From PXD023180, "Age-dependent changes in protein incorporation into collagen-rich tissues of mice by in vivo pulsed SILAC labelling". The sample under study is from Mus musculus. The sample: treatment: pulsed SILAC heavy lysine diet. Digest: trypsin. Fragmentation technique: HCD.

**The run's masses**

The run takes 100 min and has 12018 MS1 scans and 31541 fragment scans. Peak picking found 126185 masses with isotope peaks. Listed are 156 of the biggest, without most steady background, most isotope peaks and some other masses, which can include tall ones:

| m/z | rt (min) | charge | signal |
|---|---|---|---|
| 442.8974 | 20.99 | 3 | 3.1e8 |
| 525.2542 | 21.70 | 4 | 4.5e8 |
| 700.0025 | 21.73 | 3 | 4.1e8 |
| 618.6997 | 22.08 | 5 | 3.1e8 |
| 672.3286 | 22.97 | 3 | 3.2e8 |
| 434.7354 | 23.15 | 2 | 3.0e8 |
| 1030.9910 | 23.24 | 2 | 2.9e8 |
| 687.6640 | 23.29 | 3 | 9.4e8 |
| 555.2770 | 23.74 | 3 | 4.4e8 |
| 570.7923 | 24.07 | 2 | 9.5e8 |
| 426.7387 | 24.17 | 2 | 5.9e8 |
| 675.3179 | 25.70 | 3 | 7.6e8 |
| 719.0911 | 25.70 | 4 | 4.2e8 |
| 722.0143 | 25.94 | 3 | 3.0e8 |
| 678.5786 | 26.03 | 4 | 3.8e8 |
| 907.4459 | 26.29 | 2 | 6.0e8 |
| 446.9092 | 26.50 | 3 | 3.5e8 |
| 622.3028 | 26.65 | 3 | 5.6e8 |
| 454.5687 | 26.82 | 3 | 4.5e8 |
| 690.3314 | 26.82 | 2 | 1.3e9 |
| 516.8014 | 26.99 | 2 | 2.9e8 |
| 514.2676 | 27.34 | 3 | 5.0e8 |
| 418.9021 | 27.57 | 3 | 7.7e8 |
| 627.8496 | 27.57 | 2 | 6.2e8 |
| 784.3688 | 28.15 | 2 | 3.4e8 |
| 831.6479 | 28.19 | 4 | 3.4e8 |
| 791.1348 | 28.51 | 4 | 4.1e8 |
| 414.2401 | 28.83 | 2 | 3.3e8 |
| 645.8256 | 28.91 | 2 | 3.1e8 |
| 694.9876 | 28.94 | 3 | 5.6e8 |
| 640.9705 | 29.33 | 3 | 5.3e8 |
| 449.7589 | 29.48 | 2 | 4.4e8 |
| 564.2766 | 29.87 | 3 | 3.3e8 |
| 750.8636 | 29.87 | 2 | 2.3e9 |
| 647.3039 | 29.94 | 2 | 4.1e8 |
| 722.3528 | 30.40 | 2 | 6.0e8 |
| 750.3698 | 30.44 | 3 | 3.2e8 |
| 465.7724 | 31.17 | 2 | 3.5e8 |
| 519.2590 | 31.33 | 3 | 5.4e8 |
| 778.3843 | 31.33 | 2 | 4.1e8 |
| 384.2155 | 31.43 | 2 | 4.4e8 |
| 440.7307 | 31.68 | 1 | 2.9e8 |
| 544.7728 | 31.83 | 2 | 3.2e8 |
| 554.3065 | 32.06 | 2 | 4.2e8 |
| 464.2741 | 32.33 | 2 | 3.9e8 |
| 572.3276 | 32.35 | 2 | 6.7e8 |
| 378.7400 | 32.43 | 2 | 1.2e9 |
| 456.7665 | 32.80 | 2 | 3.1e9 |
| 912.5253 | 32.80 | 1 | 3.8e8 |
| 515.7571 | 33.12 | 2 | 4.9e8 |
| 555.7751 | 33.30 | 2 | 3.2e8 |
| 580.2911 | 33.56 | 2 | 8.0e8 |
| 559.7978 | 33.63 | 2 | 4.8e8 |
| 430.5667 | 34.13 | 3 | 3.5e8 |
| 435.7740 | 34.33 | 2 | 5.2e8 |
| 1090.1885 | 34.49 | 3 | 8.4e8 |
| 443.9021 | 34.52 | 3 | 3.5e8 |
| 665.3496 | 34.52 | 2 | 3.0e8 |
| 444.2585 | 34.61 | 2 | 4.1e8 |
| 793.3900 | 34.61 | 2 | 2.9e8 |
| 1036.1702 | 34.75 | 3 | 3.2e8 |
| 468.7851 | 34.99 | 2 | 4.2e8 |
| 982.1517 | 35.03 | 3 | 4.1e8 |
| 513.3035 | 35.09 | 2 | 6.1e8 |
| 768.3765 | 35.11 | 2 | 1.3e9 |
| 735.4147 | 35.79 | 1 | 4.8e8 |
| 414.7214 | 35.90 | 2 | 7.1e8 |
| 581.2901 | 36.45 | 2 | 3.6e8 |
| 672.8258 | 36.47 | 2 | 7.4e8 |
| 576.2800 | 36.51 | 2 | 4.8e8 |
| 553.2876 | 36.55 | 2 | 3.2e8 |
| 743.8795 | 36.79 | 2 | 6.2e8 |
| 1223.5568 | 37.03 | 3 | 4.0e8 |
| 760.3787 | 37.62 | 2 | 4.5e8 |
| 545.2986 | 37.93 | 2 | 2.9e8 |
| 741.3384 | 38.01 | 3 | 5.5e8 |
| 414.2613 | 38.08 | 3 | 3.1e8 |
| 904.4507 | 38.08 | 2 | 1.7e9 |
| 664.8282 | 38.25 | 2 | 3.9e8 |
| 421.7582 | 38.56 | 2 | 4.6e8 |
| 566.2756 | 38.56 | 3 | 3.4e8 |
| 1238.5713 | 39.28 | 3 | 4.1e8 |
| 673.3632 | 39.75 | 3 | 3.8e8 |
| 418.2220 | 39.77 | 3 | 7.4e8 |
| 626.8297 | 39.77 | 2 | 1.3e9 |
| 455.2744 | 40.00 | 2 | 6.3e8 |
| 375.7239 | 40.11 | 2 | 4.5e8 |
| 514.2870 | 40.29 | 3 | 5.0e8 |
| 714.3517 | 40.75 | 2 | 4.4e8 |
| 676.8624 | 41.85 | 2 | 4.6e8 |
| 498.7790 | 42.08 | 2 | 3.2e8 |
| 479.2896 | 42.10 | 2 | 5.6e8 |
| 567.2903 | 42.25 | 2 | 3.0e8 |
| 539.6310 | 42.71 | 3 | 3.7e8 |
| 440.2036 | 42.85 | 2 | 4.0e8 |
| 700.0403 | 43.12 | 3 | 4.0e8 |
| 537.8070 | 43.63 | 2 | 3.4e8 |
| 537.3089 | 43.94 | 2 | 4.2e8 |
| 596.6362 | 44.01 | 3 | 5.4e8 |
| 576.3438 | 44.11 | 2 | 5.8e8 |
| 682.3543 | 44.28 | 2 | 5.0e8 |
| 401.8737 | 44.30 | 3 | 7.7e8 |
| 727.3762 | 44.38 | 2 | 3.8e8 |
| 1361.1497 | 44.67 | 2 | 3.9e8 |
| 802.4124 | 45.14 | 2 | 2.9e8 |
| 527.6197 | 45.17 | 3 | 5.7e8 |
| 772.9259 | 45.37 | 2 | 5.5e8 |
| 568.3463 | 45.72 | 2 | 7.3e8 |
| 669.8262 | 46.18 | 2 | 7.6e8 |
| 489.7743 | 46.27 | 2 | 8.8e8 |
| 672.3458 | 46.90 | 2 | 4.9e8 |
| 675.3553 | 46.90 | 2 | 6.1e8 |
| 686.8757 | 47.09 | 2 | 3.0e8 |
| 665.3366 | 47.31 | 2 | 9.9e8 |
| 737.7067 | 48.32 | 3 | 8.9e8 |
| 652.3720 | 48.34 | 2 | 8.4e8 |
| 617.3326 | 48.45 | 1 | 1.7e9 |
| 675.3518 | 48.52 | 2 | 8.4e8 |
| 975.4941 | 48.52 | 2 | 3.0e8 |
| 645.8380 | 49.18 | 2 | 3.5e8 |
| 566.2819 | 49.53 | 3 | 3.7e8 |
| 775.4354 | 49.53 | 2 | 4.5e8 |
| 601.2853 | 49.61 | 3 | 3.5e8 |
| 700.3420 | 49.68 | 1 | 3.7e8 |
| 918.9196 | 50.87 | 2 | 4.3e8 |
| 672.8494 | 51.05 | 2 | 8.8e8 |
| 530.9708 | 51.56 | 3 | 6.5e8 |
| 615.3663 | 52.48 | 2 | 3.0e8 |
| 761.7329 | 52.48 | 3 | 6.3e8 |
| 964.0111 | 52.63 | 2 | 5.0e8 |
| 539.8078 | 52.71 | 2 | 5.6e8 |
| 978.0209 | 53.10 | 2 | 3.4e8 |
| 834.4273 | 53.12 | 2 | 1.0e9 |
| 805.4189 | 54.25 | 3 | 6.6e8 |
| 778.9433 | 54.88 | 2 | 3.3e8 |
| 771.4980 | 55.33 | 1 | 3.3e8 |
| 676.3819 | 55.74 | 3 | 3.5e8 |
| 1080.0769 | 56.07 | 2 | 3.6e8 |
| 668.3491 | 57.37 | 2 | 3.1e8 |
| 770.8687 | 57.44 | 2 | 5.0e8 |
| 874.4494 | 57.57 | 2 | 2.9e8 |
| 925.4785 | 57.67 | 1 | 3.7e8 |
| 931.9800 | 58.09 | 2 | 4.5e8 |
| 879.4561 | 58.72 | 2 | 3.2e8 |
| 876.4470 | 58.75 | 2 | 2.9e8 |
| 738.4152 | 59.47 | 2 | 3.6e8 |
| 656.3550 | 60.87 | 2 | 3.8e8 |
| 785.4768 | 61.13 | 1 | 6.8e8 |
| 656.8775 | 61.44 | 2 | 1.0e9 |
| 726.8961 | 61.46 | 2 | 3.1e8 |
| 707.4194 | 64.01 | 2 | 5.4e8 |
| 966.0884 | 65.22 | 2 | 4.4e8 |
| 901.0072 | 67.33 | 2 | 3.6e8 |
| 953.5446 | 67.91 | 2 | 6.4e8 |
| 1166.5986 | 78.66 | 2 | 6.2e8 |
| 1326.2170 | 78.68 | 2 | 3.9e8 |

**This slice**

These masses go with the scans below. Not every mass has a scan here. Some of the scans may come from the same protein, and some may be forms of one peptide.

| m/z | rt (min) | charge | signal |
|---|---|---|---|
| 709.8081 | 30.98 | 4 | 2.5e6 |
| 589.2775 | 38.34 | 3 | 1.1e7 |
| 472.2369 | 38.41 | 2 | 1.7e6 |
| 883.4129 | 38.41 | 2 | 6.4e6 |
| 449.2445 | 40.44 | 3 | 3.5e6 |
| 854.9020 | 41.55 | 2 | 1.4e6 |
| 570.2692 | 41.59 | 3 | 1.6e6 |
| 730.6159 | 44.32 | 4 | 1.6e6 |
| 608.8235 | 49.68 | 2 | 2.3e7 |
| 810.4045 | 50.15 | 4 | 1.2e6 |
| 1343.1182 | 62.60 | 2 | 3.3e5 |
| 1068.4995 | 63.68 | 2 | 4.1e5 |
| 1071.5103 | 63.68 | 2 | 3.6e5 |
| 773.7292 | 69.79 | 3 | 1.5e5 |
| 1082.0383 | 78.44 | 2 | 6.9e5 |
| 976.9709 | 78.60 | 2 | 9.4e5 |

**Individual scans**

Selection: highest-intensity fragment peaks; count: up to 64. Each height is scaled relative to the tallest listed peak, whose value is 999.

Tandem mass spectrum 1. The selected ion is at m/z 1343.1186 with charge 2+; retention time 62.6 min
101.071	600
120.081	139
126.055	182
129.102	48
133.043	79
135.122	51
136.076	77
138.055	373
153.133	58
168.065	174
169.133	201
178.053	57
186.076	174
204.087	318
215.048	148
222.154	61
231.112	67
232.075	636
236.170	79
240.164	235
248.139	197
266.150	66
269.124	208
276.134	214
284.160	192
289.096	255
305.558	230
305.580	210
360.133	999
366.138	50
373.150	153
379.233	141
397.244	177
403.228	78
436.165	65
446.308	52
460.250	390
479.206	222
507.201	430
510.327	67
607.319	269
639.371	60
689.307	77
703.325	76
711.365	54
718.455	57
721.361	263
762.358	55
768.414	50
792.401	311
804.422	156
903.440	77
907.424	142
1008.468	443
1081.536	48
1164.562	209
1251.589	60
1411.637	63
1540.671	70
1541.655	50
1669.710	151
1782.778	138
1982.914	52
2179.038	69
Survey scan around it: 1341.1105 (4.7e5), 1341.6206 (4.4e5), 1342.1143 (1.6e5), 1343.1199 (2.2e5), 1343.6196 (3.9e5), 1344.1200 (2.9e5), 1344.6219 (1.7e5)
Candidate sequences: {"AC(cam)QFPVSLLEEC(cam)SGVTDANFGYSK(+6)": "99%"}
Peak labels:
101.07,immonium Q
120.08,immonium F
133.04,immonium C(cam)
135.12,y1-H2O
136.08,immonium Y
153.13,y1
222.15,y2-H2O
232.08,b2
240.16,y2
248.14,QF-CO internal
266.15,PVS-H2O internal
276.13,QF internal
284.16,PVS internal
289.10,C(cam)Q internal
360.13,b3
397.24,PVSL internal
403.23,y3
436.17,C(cam)QF internal
460.25,y4
479.21,a4
507.20,b4
510.33,PVSLL internal
607.32,y5
639.37,PVSLLE internal
703.33,b6
721.36,y6
792.40,y7
903.44,b8
907.42,y8
1008.47,y9
1164.56,y11
1251.59,y12
1411.64,y13
1540.67,y14
1541.66,y14 isotope
1669.71,y15
1782.78,y16
1982.91,y18
2179.04,y20

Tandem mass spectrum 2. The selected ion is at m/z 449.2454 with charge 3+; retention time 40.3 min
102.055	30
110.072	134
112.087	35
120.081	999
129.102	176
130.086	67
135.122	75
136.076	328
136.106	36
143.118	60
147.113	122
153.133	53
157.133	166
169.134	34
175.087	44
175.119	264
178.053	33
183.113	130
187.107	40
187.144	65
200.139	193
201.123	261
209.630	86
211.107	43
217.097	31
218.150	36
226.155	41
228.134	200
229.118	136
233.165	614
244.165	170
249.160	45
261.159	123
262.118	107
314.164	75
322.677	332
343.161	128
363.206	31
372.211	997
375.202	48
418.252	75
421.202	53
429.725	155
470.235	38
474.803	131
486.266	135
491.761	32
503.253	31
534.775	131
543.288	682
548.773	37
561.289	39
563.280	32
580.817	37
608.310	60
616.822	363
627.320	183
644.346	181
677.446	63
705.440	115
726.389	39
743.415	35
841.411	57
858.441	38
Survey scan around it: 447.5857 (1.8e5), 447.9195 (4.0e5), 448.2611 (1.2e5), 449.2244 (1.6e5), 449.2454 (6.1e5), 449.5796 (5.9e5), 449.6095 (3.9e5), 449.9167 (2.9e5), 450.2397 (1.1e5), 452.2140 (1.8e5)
Candidate sequences: {"LFNLDVPESRR": "99%"}
Peak labels:
102.06,immonium E
112.09,immonium R-NH3
120.08,immonium F
175.12,y1
200.14,NL-CO internal
201.12,LD-CO internal
209.63,y3++
228.13,NL internal
229.12,LD internal
233.17,a2
261.16,b2
262.12,FN internal
314.16,y5-NH3++
322.68,y5++
343.16,NLD internal
363.21,y6-H2O++
372.21,y6++
375.20,b3
418.25,y3
429.73,y7++
470.24,PESR internal
486.27,y8++
534.78,y9-NH3++
543.29,y9++
608.31,y10-NH3++
616.82,y10++
627.32,y5-NH3
644.35,y5
726.39,y6-NH3
743.42,y6
841.41,y7-NH3
858.44,y7

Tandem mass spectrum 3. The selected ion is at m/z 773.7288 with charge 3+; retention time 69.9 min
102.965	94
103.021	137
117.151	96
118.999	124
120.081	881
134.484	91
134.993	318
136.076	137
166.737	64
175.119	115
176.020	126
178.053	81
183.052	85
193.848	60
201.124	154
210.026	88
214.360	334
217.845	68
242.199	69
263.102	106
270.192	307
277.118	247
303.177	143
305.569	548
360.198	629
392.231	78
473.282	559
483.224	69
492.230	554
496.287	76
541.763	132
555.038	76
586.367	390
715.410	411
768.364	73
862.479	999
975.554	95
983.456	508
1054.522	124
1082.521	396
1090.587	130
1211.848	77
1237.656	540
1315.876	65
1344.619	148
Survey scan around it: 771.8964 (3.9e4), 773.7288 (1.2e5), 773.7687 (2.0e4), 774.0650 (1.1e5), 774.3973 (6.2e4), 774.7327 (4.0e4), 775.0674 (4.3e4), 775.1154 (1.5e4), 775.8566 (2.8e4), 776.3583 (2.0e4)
Candidate sequences: {"RIPESGGDNGVFDIFELIGGAR": "99%"}
Peak labels:
120.08,immonium F
175.12,y1
242.20,a2
263.10,FD internal
270.19,b2
277.12,FE internal
303.18,y3
360.20,y4
473.28,y5
483.22,b10-H2O++
492.23,b10++
496.29,b4
541.76,b11++
586.37,y6
715.41,y7
862.48,y8
975.55,y9
983.46,b10
1054.52,a11
1082.52,b11
1090.59,y10
1237.66,y11
1344.62,b13

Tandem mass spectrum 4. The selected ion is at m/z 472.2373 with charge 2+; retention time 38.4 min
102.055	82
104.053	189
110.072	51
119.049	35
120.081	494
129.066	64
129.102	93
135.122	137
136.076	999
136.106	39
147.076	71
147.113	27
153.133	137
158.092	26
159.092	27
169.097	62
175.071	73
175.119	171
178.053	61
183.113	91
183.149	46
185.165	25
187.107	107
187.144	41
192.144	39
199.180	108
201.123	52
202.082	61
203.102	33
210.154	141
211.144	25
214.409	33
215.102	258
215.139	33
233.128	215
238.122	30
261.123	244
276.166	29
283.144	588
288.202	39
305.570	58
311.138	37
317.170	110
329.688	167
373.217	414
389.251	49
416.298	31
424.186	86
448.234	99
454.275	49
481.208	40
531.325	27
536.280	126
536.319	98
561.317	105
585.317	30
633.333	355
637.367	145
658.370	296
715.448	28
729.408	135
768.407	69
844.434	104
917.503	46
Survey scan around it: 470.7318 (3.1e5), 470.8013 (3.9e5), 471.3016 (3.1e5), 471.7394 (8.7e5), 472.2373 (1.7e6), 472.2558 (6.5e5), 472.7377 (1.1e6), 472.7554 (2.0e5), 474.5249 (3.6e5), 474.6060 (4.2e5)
Candidate sequences: {"YFPYYGK(+6)": "99%"}
Peak labels:
120.08,immonium F
135.12,y1-H2O
136.08,immonium Y
136.11,y1-NH3
153.13,y1
192.14,y2-H2O
210.15,y2
233.13,PY-CO internal
261.12,PY internal
283.14,a2
311.14,b2
317.17,y5++
373.22,y3
424.19,PYY internal
481.21,PYYG internal
536.28,y4
633.33,y5

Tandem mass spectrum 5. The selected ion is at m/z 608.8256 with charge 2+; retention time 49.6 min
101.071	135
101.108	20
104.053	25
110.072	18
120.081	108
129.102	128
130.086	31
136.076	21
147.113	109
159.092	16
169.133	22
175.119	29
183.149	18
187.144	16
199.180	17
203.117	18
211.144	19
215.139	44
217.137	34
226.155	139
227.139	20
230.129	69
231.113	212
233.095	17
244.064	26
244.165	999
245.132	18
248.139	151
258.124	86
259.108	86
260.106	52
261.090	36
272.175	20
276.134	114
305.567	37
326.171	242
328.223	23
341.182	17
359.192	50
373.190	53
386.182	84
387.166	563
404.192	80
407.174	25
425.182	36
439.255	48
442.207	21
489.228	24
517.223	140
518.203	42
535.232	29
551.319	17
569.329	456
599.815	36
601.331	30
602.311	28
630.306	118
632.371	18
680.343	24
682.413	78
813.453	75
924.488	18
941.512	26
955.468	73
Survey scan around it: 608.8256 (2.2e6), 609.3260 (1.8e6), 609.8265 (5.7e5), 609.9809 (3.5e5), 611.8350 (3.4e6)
Candidate sequences: {"QFQMIPLDPK": "99%"}
Peak labels:
101.07,a1
101.11,immonium K
104.05,immonium M
120.08,immonium F
129.10,y1-H2O
130.09,y1-NH3
147.11,y1
183.15,IP-CO internal
211.14,IP internal
217.14,MI-CO internal
226.16,y2-H2O
227.14,y2-NH3
244.17,y2
245.13,MI internal
248.14,a2
258.12,b2-H2O
259.11,b2-NH3
260.11,QM internal
276.13,b2
326.17,PLD internal
341.18,y3-H2O
359.19,y3
373.19,QMI internal
386.18,b3-H2O
387.17,b3-NH3
404.19,b3
407.17,FQM internal
439.26,IPLD internal
517.22,b4-H2O
518.20,b4-NH3
535.23,b4
551.32,y5-H2O
569.33,y5
599.82,precursor-H2O++
630.31,b5-H2O
682.41,y6
813.45,y7
924.49,y8-NH3
941.51,y8
955.47,b8-H2O

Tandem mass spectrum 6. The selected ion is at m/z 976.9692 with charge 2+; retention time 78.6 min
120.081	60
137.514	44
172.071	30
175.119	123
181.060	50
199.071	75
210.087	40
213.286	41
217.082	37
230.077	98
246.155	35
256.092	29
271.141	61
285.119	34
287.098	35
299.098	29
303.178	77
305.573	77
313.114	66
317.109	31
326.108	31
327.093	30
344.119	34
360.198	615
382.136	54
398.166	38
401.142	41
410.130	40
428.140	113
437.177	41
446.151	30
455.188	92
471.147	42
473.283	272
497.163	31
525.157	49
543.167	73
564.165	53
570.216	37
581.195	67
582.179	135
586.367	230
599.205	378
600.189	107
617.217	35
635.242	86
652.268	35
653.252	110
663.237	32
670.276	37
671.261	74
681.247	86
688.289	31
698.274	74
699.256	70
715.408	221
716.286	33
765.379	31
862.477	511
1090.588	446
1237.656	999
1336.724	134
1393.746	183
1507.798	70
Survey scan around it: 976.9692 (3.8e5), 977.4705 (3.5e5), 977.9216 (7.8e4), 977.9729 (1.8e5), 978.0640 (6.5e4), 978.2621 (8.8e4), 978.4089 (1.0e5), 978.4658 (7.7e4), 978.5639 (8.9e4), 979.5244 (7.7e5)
Relative to scan 3, this peptide measures about 366.24 Da lighter. Shared peaks include scan 3's y3, y4, y5, y6, y7, y8, y10 and y11. Moved by the same mass: that scan's b10 to 617.22 (b7 here), b11 to 716.29 (b8 here).
Candidate sequences: {"ESGGDNGVFDIFELIGGAR": "99%"}
Peak labels:
120.08,immonium F
172.07,NG internal
175.12,y1
199.07,b2-H2O
217.08,b2
230.08,DN internal
246.16,y2
256.09,b3-H2O
271.14,NGV internal
287.10,GDN internal
303.18,y3
313.11,b4-H2O
317.11,SGGD internal
344.12,GGDN internal
360.20,y4
428.14,b5-H2O
446.15,b5
473.28,y5
543.17,b6-NH3
586.37,y6
599.21,b7-H2O
600.19,b7-NH3
617.22,b7
688.29,a8
698.27,b8-H2O
699.26,b8-NH3
715.41,y7
716.29,b8
862.48,y8
1090.59,y10
1237.66,y11
1336.72,y12
1393.75,y13
1507.80,y14

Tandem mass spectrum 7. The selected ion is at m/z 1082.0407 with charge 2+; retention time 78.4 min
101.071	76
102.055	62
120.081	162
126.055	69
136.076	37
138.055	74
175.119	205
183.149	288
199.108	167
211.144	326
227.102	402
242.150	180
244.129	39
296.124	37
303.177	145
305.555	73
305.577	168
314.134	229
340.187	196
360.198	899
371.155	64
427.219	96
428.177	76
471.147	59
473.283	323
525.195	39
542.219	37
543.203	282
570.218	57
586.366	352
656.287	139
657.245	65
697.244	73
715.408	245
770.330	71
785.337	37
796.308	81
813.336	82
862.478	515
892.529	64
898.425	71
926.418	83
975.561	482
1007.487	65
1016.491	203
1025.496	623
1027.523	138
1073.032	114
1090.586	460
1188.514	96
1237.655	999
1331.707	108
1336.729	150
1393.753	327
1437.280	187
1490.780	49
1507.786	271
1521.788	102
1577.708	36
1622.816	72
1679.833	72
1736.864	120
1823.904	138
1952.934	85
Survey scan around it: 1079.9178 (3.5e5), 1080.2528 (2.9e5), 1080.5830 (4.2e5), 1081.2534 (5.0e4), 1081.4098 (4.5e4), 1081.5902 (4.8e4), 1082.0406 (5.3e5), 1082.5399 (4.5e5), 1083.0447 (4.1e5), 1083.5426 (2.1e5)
Against scan 3, the neutral mass is about 156.10 Da lighter. Shared peaks include that scan's y4, y5, y6, y7, y8, y9, y10 and y11. Moved by the same mass: scan 3's b4 to 340.19 (b3 here), b11 to 926.42 (b10 here), b13 to 1188.51 (b12 here).
Candidate sequences: {"IPESGGDNGVFDIFELIGGAR": "99%"}
Peak labels:
102.06,immonium E
120.08,immonium F
175.12,y1
183.15,a2
199.11,PE-CO internal
211.14,b2
227.10,PE internal
296.12,PES-H2O internal
303.18,y3
314.13,PES internal
340.19,b3
360.20,y4
371.16,PESG internal
427.22,b4
428.18,PESGG internal
473.28,y5
543.20,PESGGD internal
586.37,y6
656.29,b7
715.41,y7
770.33,b8
862.48,y8
898.43,a10
926.42,b10
975.56,y9
1016.49,y20-H2O++
1025.50,y20++
1073.03,precursor-H2O++
1090.59,y10
1188.51,b12
1237.66,y11
1336.73,y12
1393.75,y13
1507.79,y14
1577.71,b15
1622.82,y15
1679.83,y16
1736.86,y17
1823.90,y18
1952.93,y19

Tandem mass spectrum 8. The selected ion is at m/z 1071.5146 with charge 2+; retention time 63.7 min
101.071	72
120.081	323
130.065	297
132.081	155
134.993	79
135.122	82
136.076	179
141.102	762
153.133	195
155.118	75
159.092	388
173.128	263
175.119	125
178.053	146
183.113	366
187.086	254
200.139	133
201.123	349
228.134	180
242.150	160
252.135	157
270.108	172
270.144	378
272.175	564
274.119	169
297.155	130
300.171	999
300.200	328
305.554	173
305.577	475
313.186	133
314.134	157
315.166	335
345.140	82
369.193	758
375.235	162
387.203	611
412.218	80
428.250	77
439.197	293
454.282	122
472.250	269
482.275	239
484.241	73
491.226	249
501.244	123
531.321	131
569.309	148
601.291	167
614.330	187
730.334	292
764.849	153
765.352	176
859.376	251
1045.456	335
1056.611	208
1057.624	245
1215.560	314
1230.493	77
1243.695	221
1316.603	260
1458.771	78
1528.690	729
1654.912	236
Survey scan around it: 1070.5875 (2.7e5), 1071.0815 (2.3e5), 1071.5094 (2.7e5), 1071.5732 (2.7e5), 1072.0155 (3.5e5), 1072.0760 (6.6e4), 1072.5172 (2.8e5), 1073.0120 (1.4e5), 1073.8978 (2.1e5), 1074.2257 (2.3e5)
Candidate sequences: {"LWSLNPDTGLWEEEGDFK(+6)": "99%"}
Peak labels:
120.08,immonium F
135.12,y1-H2O
153.13,y1
159.09,immonium W
173.13,SL-CO internal
183.11,SL-H2O internal
200.14,LN-CO internal
201.12,SL internal
228.13,LN internal
272.18,a2
274.12,WS internal
297.16,SLN-H2O internal
300.17,b2
300.20,y2
314.13,PDT internal
315.17,SLN internal
369.19,b3-H2O
387.20,b3
412.22,SLNP internal
472.25,y4
482.28,b4-H2O
484.24,PDTGL internal
501.24,WSLN internal
601.29,y5
614.33,b5
730.33,y6
764.85,y13++
765.35,y13++ isotope
859.38,y7
1045.46,y8
1215.56,y10
1316.60,y11
1528.69,y13

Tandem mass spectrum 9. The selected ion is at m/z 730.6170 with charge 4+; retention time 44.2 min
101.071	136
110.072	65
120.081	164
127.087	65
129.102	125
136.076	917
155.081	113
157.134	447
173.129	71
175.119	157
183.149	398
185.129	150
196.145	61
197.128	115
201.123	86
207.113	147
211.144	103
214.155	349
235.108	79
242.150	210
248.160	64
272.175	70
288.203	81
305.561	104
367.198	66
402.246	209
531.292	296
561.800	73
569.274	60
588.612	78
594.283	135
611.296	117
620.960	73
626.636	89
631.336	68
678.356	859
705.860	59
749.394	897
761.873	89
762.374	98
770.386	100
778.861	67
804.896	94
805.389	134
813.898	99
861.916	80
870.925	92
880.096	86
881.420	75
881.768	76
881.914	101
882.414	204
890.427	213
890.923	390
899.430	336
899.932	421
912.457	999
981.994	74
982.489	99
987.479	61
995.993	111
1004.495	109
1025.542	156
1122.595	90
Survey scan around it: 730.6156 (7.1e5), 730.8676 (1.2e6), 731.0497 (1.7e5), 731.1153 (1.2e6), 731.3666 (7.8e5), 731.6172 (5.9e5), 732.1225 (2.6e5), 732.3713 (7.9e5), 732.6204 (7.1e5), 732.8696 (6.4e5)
Candidate sequences: {"QISMAKPRPNSAEESNGPIYAFENLR": "99%"}
Peak labels:
101.07,a1
120.08,immonium F
127.09,GP-CO internal
136.08,immonium Y
155.08,GP internal
173.13,IS-CO internal
175.12,y1
183.15,PI-CO internal
201.12,IS internal
207.11,YA-CO internal
211.14,PI internal
214.16,a2
235.11,YA internal
242.15,b2
288.20,y2
402.25,y3
531.29,y4
561.80,y9++
678.36,y5
705.86,b13++
749.39,y6
761.87,b14-NH3++
762.37,b14-NH3++ isotope
770.39,b14++
804.90,b15-H2O++
805.39,b15-NH3++
813.90,b15++
861.92,b16-H2O++
870.93,b16++
890.43,b17-H2O++
890.92,b17-NH3++
899.43,b17++
899.93,b17++ isotope
912.46,y7
995.99,b19-NH3++
1004.50,b19++
1025.54,y8
1122.60,y9

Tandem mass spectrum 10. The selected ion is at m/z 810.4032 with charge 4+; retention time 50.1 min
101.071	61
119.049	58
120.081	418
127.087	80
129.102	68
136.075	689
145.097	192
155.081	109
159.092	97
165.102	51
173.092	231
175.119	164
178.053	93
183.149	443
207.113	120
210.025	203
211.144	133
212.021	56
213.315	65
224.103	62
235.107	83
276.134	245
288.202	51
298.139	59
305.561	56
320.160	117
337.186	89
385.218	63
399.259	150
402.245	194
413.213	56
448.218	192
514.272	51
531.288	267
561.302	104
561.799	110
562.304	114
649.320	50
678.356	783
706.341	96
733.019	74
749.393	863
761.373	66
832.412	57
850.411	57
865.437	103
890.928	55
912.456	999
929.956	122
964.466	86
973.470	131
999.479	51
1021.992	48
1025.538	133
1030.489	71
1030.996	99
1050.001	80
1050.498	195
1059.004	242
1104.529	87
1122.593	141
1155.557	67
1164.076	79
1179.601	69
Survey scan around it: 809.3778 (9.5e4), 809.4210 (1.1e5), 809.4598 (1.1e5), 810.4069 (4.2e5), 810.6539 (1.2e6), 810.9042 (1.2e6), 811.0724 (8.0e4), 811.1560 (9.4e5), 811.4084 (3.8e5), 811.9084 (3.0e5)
Compared with scan 9, this peptide measures about 319.14 Da heavier. Recurring here: scan 9's y3, y4, y5, y6, y7, y8, y9 and y9++. Moved by the same mass, divided by the ion's charge: that scan's b2 to 561.30 (b5 here), b13++ to 865.44 (b16++ here), b14++ to 929.96 (b17++ here), b15++ to 973.47 (b18++ here), b16++ to 1030.49 (b19++ here).
Candidate sequences: {"TAFQISMAKPRPNSAEESNGPIYAFENLR": "99%"}
Peak labels:
101.07,immonium Q
120.08,immonium F
136.08,immonium Y
145.10,a2
155.08,b2-H2O
173.09,b2
175.12,y1
183.15,PI-CO internal
207.11,YA-CO internal
211.14,PI internal
235.11,YA internal
276.13,FQ internal
288.20,y2
320.16,b3
385.22,y3-NH3
402.25,y3
448.22,b4
531.29,y4
561.30,b5
561.80,y9++
562.30,y9++ isotope
649.32,b18+++
678.36,y5
706.34,b20+++
749.39,y6
850.41,b8
865.44,b16++
912.46,y7
929.96,b17++
964.47,b18-H2O++
973.47,b18++
1025.54,y8
1030.49,b19++
1031.00,b19++ isotope
1050.00,b20-H2O++
1050.50,b20-NH3++
1059.00,b20++
1122.59,y9
1155.56,b22-NH3++
1164.08,b22++

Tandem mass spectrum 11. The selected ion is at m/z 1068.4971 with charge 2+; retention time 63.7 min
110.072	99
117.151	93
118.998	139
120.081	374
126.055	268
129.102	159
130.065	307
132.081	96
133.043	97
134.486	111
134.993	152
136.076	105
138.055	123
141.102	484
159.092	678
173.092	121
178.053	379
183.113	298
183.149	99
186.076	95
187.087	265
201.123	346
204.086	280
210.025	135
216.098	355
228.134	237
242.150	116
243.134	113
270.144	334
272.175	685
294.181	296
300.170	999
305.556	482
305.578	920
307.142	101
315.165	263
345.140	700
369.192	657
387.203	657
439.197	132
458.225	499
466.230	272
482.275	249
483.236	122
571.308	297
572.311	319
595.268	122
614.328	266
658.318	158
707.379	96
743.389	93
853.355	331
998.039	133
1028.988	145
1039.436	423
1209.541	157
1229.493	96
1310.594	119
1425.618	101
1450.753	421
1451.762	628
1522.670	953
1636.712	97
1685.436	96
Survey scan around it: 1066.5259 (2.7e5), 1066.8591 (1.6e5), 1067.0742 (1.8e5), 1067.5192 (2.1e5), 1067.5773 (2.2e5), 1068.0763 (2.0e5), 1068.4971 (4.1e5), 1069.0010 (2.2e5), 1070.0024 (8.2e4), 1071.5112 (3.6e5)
Against scan 8, the neutral mass is about 6.03 Da lighter. The peaks in common include scan 8's b2, b3 and b5. Shifted by that mass: scan 8's y5 to 595.27, y7 to 853.36, y8 to 1039.44, y10 to 1209.54, y11 to 1310.59.
Candidate sequences: {"LWSLNPDTGLWEEEGDFK": "99%"}
Peak labels:
120.08,immonium F
129.10,y1-H2O
159.09,immonium W
183.11,SL-H2O internal
201.12,SL internal
228.13,LN internal
272.18,a2
294.18,y2
300.17,b2
315.17,SLN internal
369.19,b3-H2O
387.20,b3
466.23,y4
482.28,b4-H2O
595.27,y5
614.33,b5
853.36,y7
1039.44,y8
1209.54,y10
1310.59,y11
1425.62,y12
1522.67,y13
1636.71,y14

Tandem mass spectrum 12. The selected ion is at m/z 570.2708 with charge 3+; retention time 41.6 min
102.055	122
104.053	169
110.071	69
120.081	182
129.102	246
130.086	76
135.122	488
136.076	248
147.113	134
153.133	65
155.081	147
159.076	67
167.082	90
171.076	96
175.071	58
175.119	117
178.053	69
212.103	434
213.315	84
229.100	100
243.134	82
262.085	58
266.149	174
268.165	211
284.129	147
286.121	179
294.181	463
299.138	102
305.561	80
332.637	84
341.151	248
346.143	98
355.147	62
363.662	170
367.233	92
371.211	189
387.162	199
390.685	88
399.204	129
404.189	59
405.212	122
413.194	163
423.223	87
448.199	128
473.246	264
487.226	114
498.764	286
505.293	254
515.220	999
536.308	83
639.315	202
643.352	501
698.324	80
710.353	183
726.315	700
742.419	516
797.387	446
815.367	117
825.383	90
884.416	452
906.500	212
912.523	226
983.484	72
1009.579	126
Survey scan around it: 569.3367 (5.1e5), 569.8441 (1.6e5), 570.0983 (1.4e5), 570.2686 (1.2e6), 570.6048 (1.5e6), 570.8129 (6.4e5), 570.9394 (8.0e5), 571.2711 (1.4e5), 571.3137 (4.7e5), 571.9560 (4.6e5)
Candidate sequences: {"DRDQPNVSSACLEFK": "99%"}
Peak labels:
102.06,immonium E
120.08,immonium F
129.10,y1-H2O
130.09,y1-NH3
147.11,y1
159.08,SA internal
175.07,SS internal
212.10,PN internal
243.13,LE internal
262.09,SAC internal
294.18,y2
341.15,DQP internal
346.14,CLE internal
355.15,b6-NH3++
363.66,b6++
387.16,b3
390.69,y7-NH3++
404.19,b7-H2O++
405.21,y3-H2O
413.19,b7++
423.22,y3
448.20,b8-NH3++
487.23,a4
515.22,b4
536.31,y4
639.32,y5
698.32,a6
710.35,y6
726.32,b6
797.39,y7
825.38,b7
884.42,y8
983.48,y9

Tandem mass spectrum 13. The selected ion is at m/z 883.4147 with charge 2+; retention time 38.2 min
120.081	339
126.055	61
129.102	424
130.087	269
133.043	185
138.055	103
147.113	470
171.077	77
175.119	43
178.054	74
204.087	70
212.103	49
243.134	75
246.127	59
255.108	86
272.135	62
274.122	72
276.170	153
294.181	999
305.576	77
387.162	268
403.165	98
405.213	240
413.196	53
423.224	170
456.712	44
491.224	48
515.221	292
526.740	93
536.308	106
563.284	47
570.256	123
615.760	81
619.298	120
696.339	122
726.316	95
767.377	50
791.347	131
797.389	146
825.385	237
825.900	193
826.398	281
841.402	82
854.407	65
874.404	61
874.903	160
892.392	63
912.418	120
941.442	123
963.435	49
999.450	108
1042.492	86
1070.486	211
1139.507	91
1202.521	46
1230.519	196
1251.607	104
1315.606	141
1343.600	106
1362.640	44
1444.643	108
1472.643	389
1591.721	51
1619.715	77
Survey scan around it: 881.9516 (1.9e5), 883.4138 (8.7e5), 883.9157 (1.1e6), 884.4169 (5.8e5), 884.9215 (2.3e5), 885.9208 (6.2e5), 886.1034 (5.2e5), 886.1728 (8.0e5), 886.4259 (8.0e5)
Relative to scan 12, this peptide measures about 57.02 Da heavier. Recurring here: that scan's b4, b6, b7, b7++, y1, y2, y3 and y4. Shifted by that mass: that scan's y5 to 696.34, y6 to 767.38, y7 to 854.41, y8 to 941.44.
Candidate sequences: {"DRDQPNVSSAC(cam)LEFK": "99%"}
Peak labels:
120.08,immonium F
129.10,y1-H2O
130.09,y1-NH3
133.04,immonium C(cam)
147.11,y1
212.10,PN internal
243.13,LE internal
246.13,C(cam)L-CO internal
255.11,b2-NH3
272.14,b2
274.12,C(cam)L internal
276.17,y2-H2O
294.18,y2
387.16,b3
403.17,C(cam)LE internal
405.21,y3-H2O
413.20,b7++
423.22,y3
456.71,b8++
491.22,b9-H2O++
515.22,b4
526.74,b10-H2O++
536.31,y4
615.76,b11++
696.34,y5
726.32,b6
767.38,y6
797.39,a7
825.39,b7
825.90,y14++
826.40,y14++ isotope
854.41,y7
874.40,precursor-H2O++
874.90,precursor-NH3++
912.42,b8
941.44,y8
999.45,b9
1042.49,a10
1070.49,b10
1202.52,a11
1230.52,b11
1251.61,y11
1315.61,a12
1343.60,b12
1362.64,y12-NH3
1444.64,a13
1472.64,b13
1591.72,a14
1619.72,b14

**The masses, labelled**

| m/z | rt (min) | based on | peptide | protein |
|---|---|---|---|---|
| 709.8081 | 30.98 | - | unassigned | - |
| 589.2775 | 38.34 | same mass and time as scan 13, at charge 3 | DRDQPNVSSAC(cam)LEFK | Cilp |
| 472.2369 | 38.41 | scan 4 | YFPYYGK(+6) | Atp1b3 (or a close relative) |
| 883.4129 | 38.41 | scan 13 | DRDQPNVSSAC(cam)LEFK | Cilp |
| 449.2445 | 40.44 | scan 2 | LFNLDVPESRR | Cilp |
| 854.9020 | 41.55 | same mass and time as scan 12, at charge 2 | DRDQPNVSSACLEFK | Cilp |
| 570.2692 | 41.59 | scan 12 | DRDQPNVSSACLEFK | Cilp |
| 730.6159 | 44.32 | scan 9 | QISMAKPRPNSAEESNGPIYAFENLR | Cilp |
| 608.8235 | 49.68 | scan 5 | QFQMIPLDPK | a variant or close relative of Thbs1 |
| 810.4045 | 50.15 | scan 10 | TAFQISMAKPRPNSAEESNGPIYAFENLR | Cilp |
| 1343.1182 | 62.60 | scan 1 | AC(cam)QFPVSLLEEC(cam)SGVTDANFGYSK(+6) | Atp1b3 |
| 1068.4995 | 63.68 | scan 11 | LWSLNPDTGLWEEEGDFK | Cilp |
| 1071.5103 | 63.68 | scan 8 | LWSLNPDTGLWEEEGDFK(+6) | Cilp |
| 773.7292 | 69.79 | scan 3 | RIPESGGDNGVFDIFELIGGAR | Thbs1 |
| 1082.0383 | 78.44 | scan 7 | IPESGGDNGVFDIFELIGGAR | Thbs1 |
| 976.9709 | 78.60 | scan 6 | ESGGDNGVFDIFELIGGAR | Thbs1 |

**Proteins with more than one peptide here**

- Scans 1 and 4: 2 peptides of Sodium/potassium-transporting ATPase subunit beta-3 (Atp1b3, P97370). These scans cover residues 143-166 and 213-219 of its 278 residues. 1 of the peptides could also come from a close relative.
- Scans 2, 8, 9, 10, 11, 12 and 13: 5 peptides of Cartilage intermediate layer protein 1 (Cilp, Q66K08). These scans cover residues 698-715, 741-751, 872-900 and 995-1009 of its 1184 residues.
- Scans 3, 5, 6 and 7: 4 peptides of Thrombospondin-1 (Thbs1, P35441) or of its close relatives.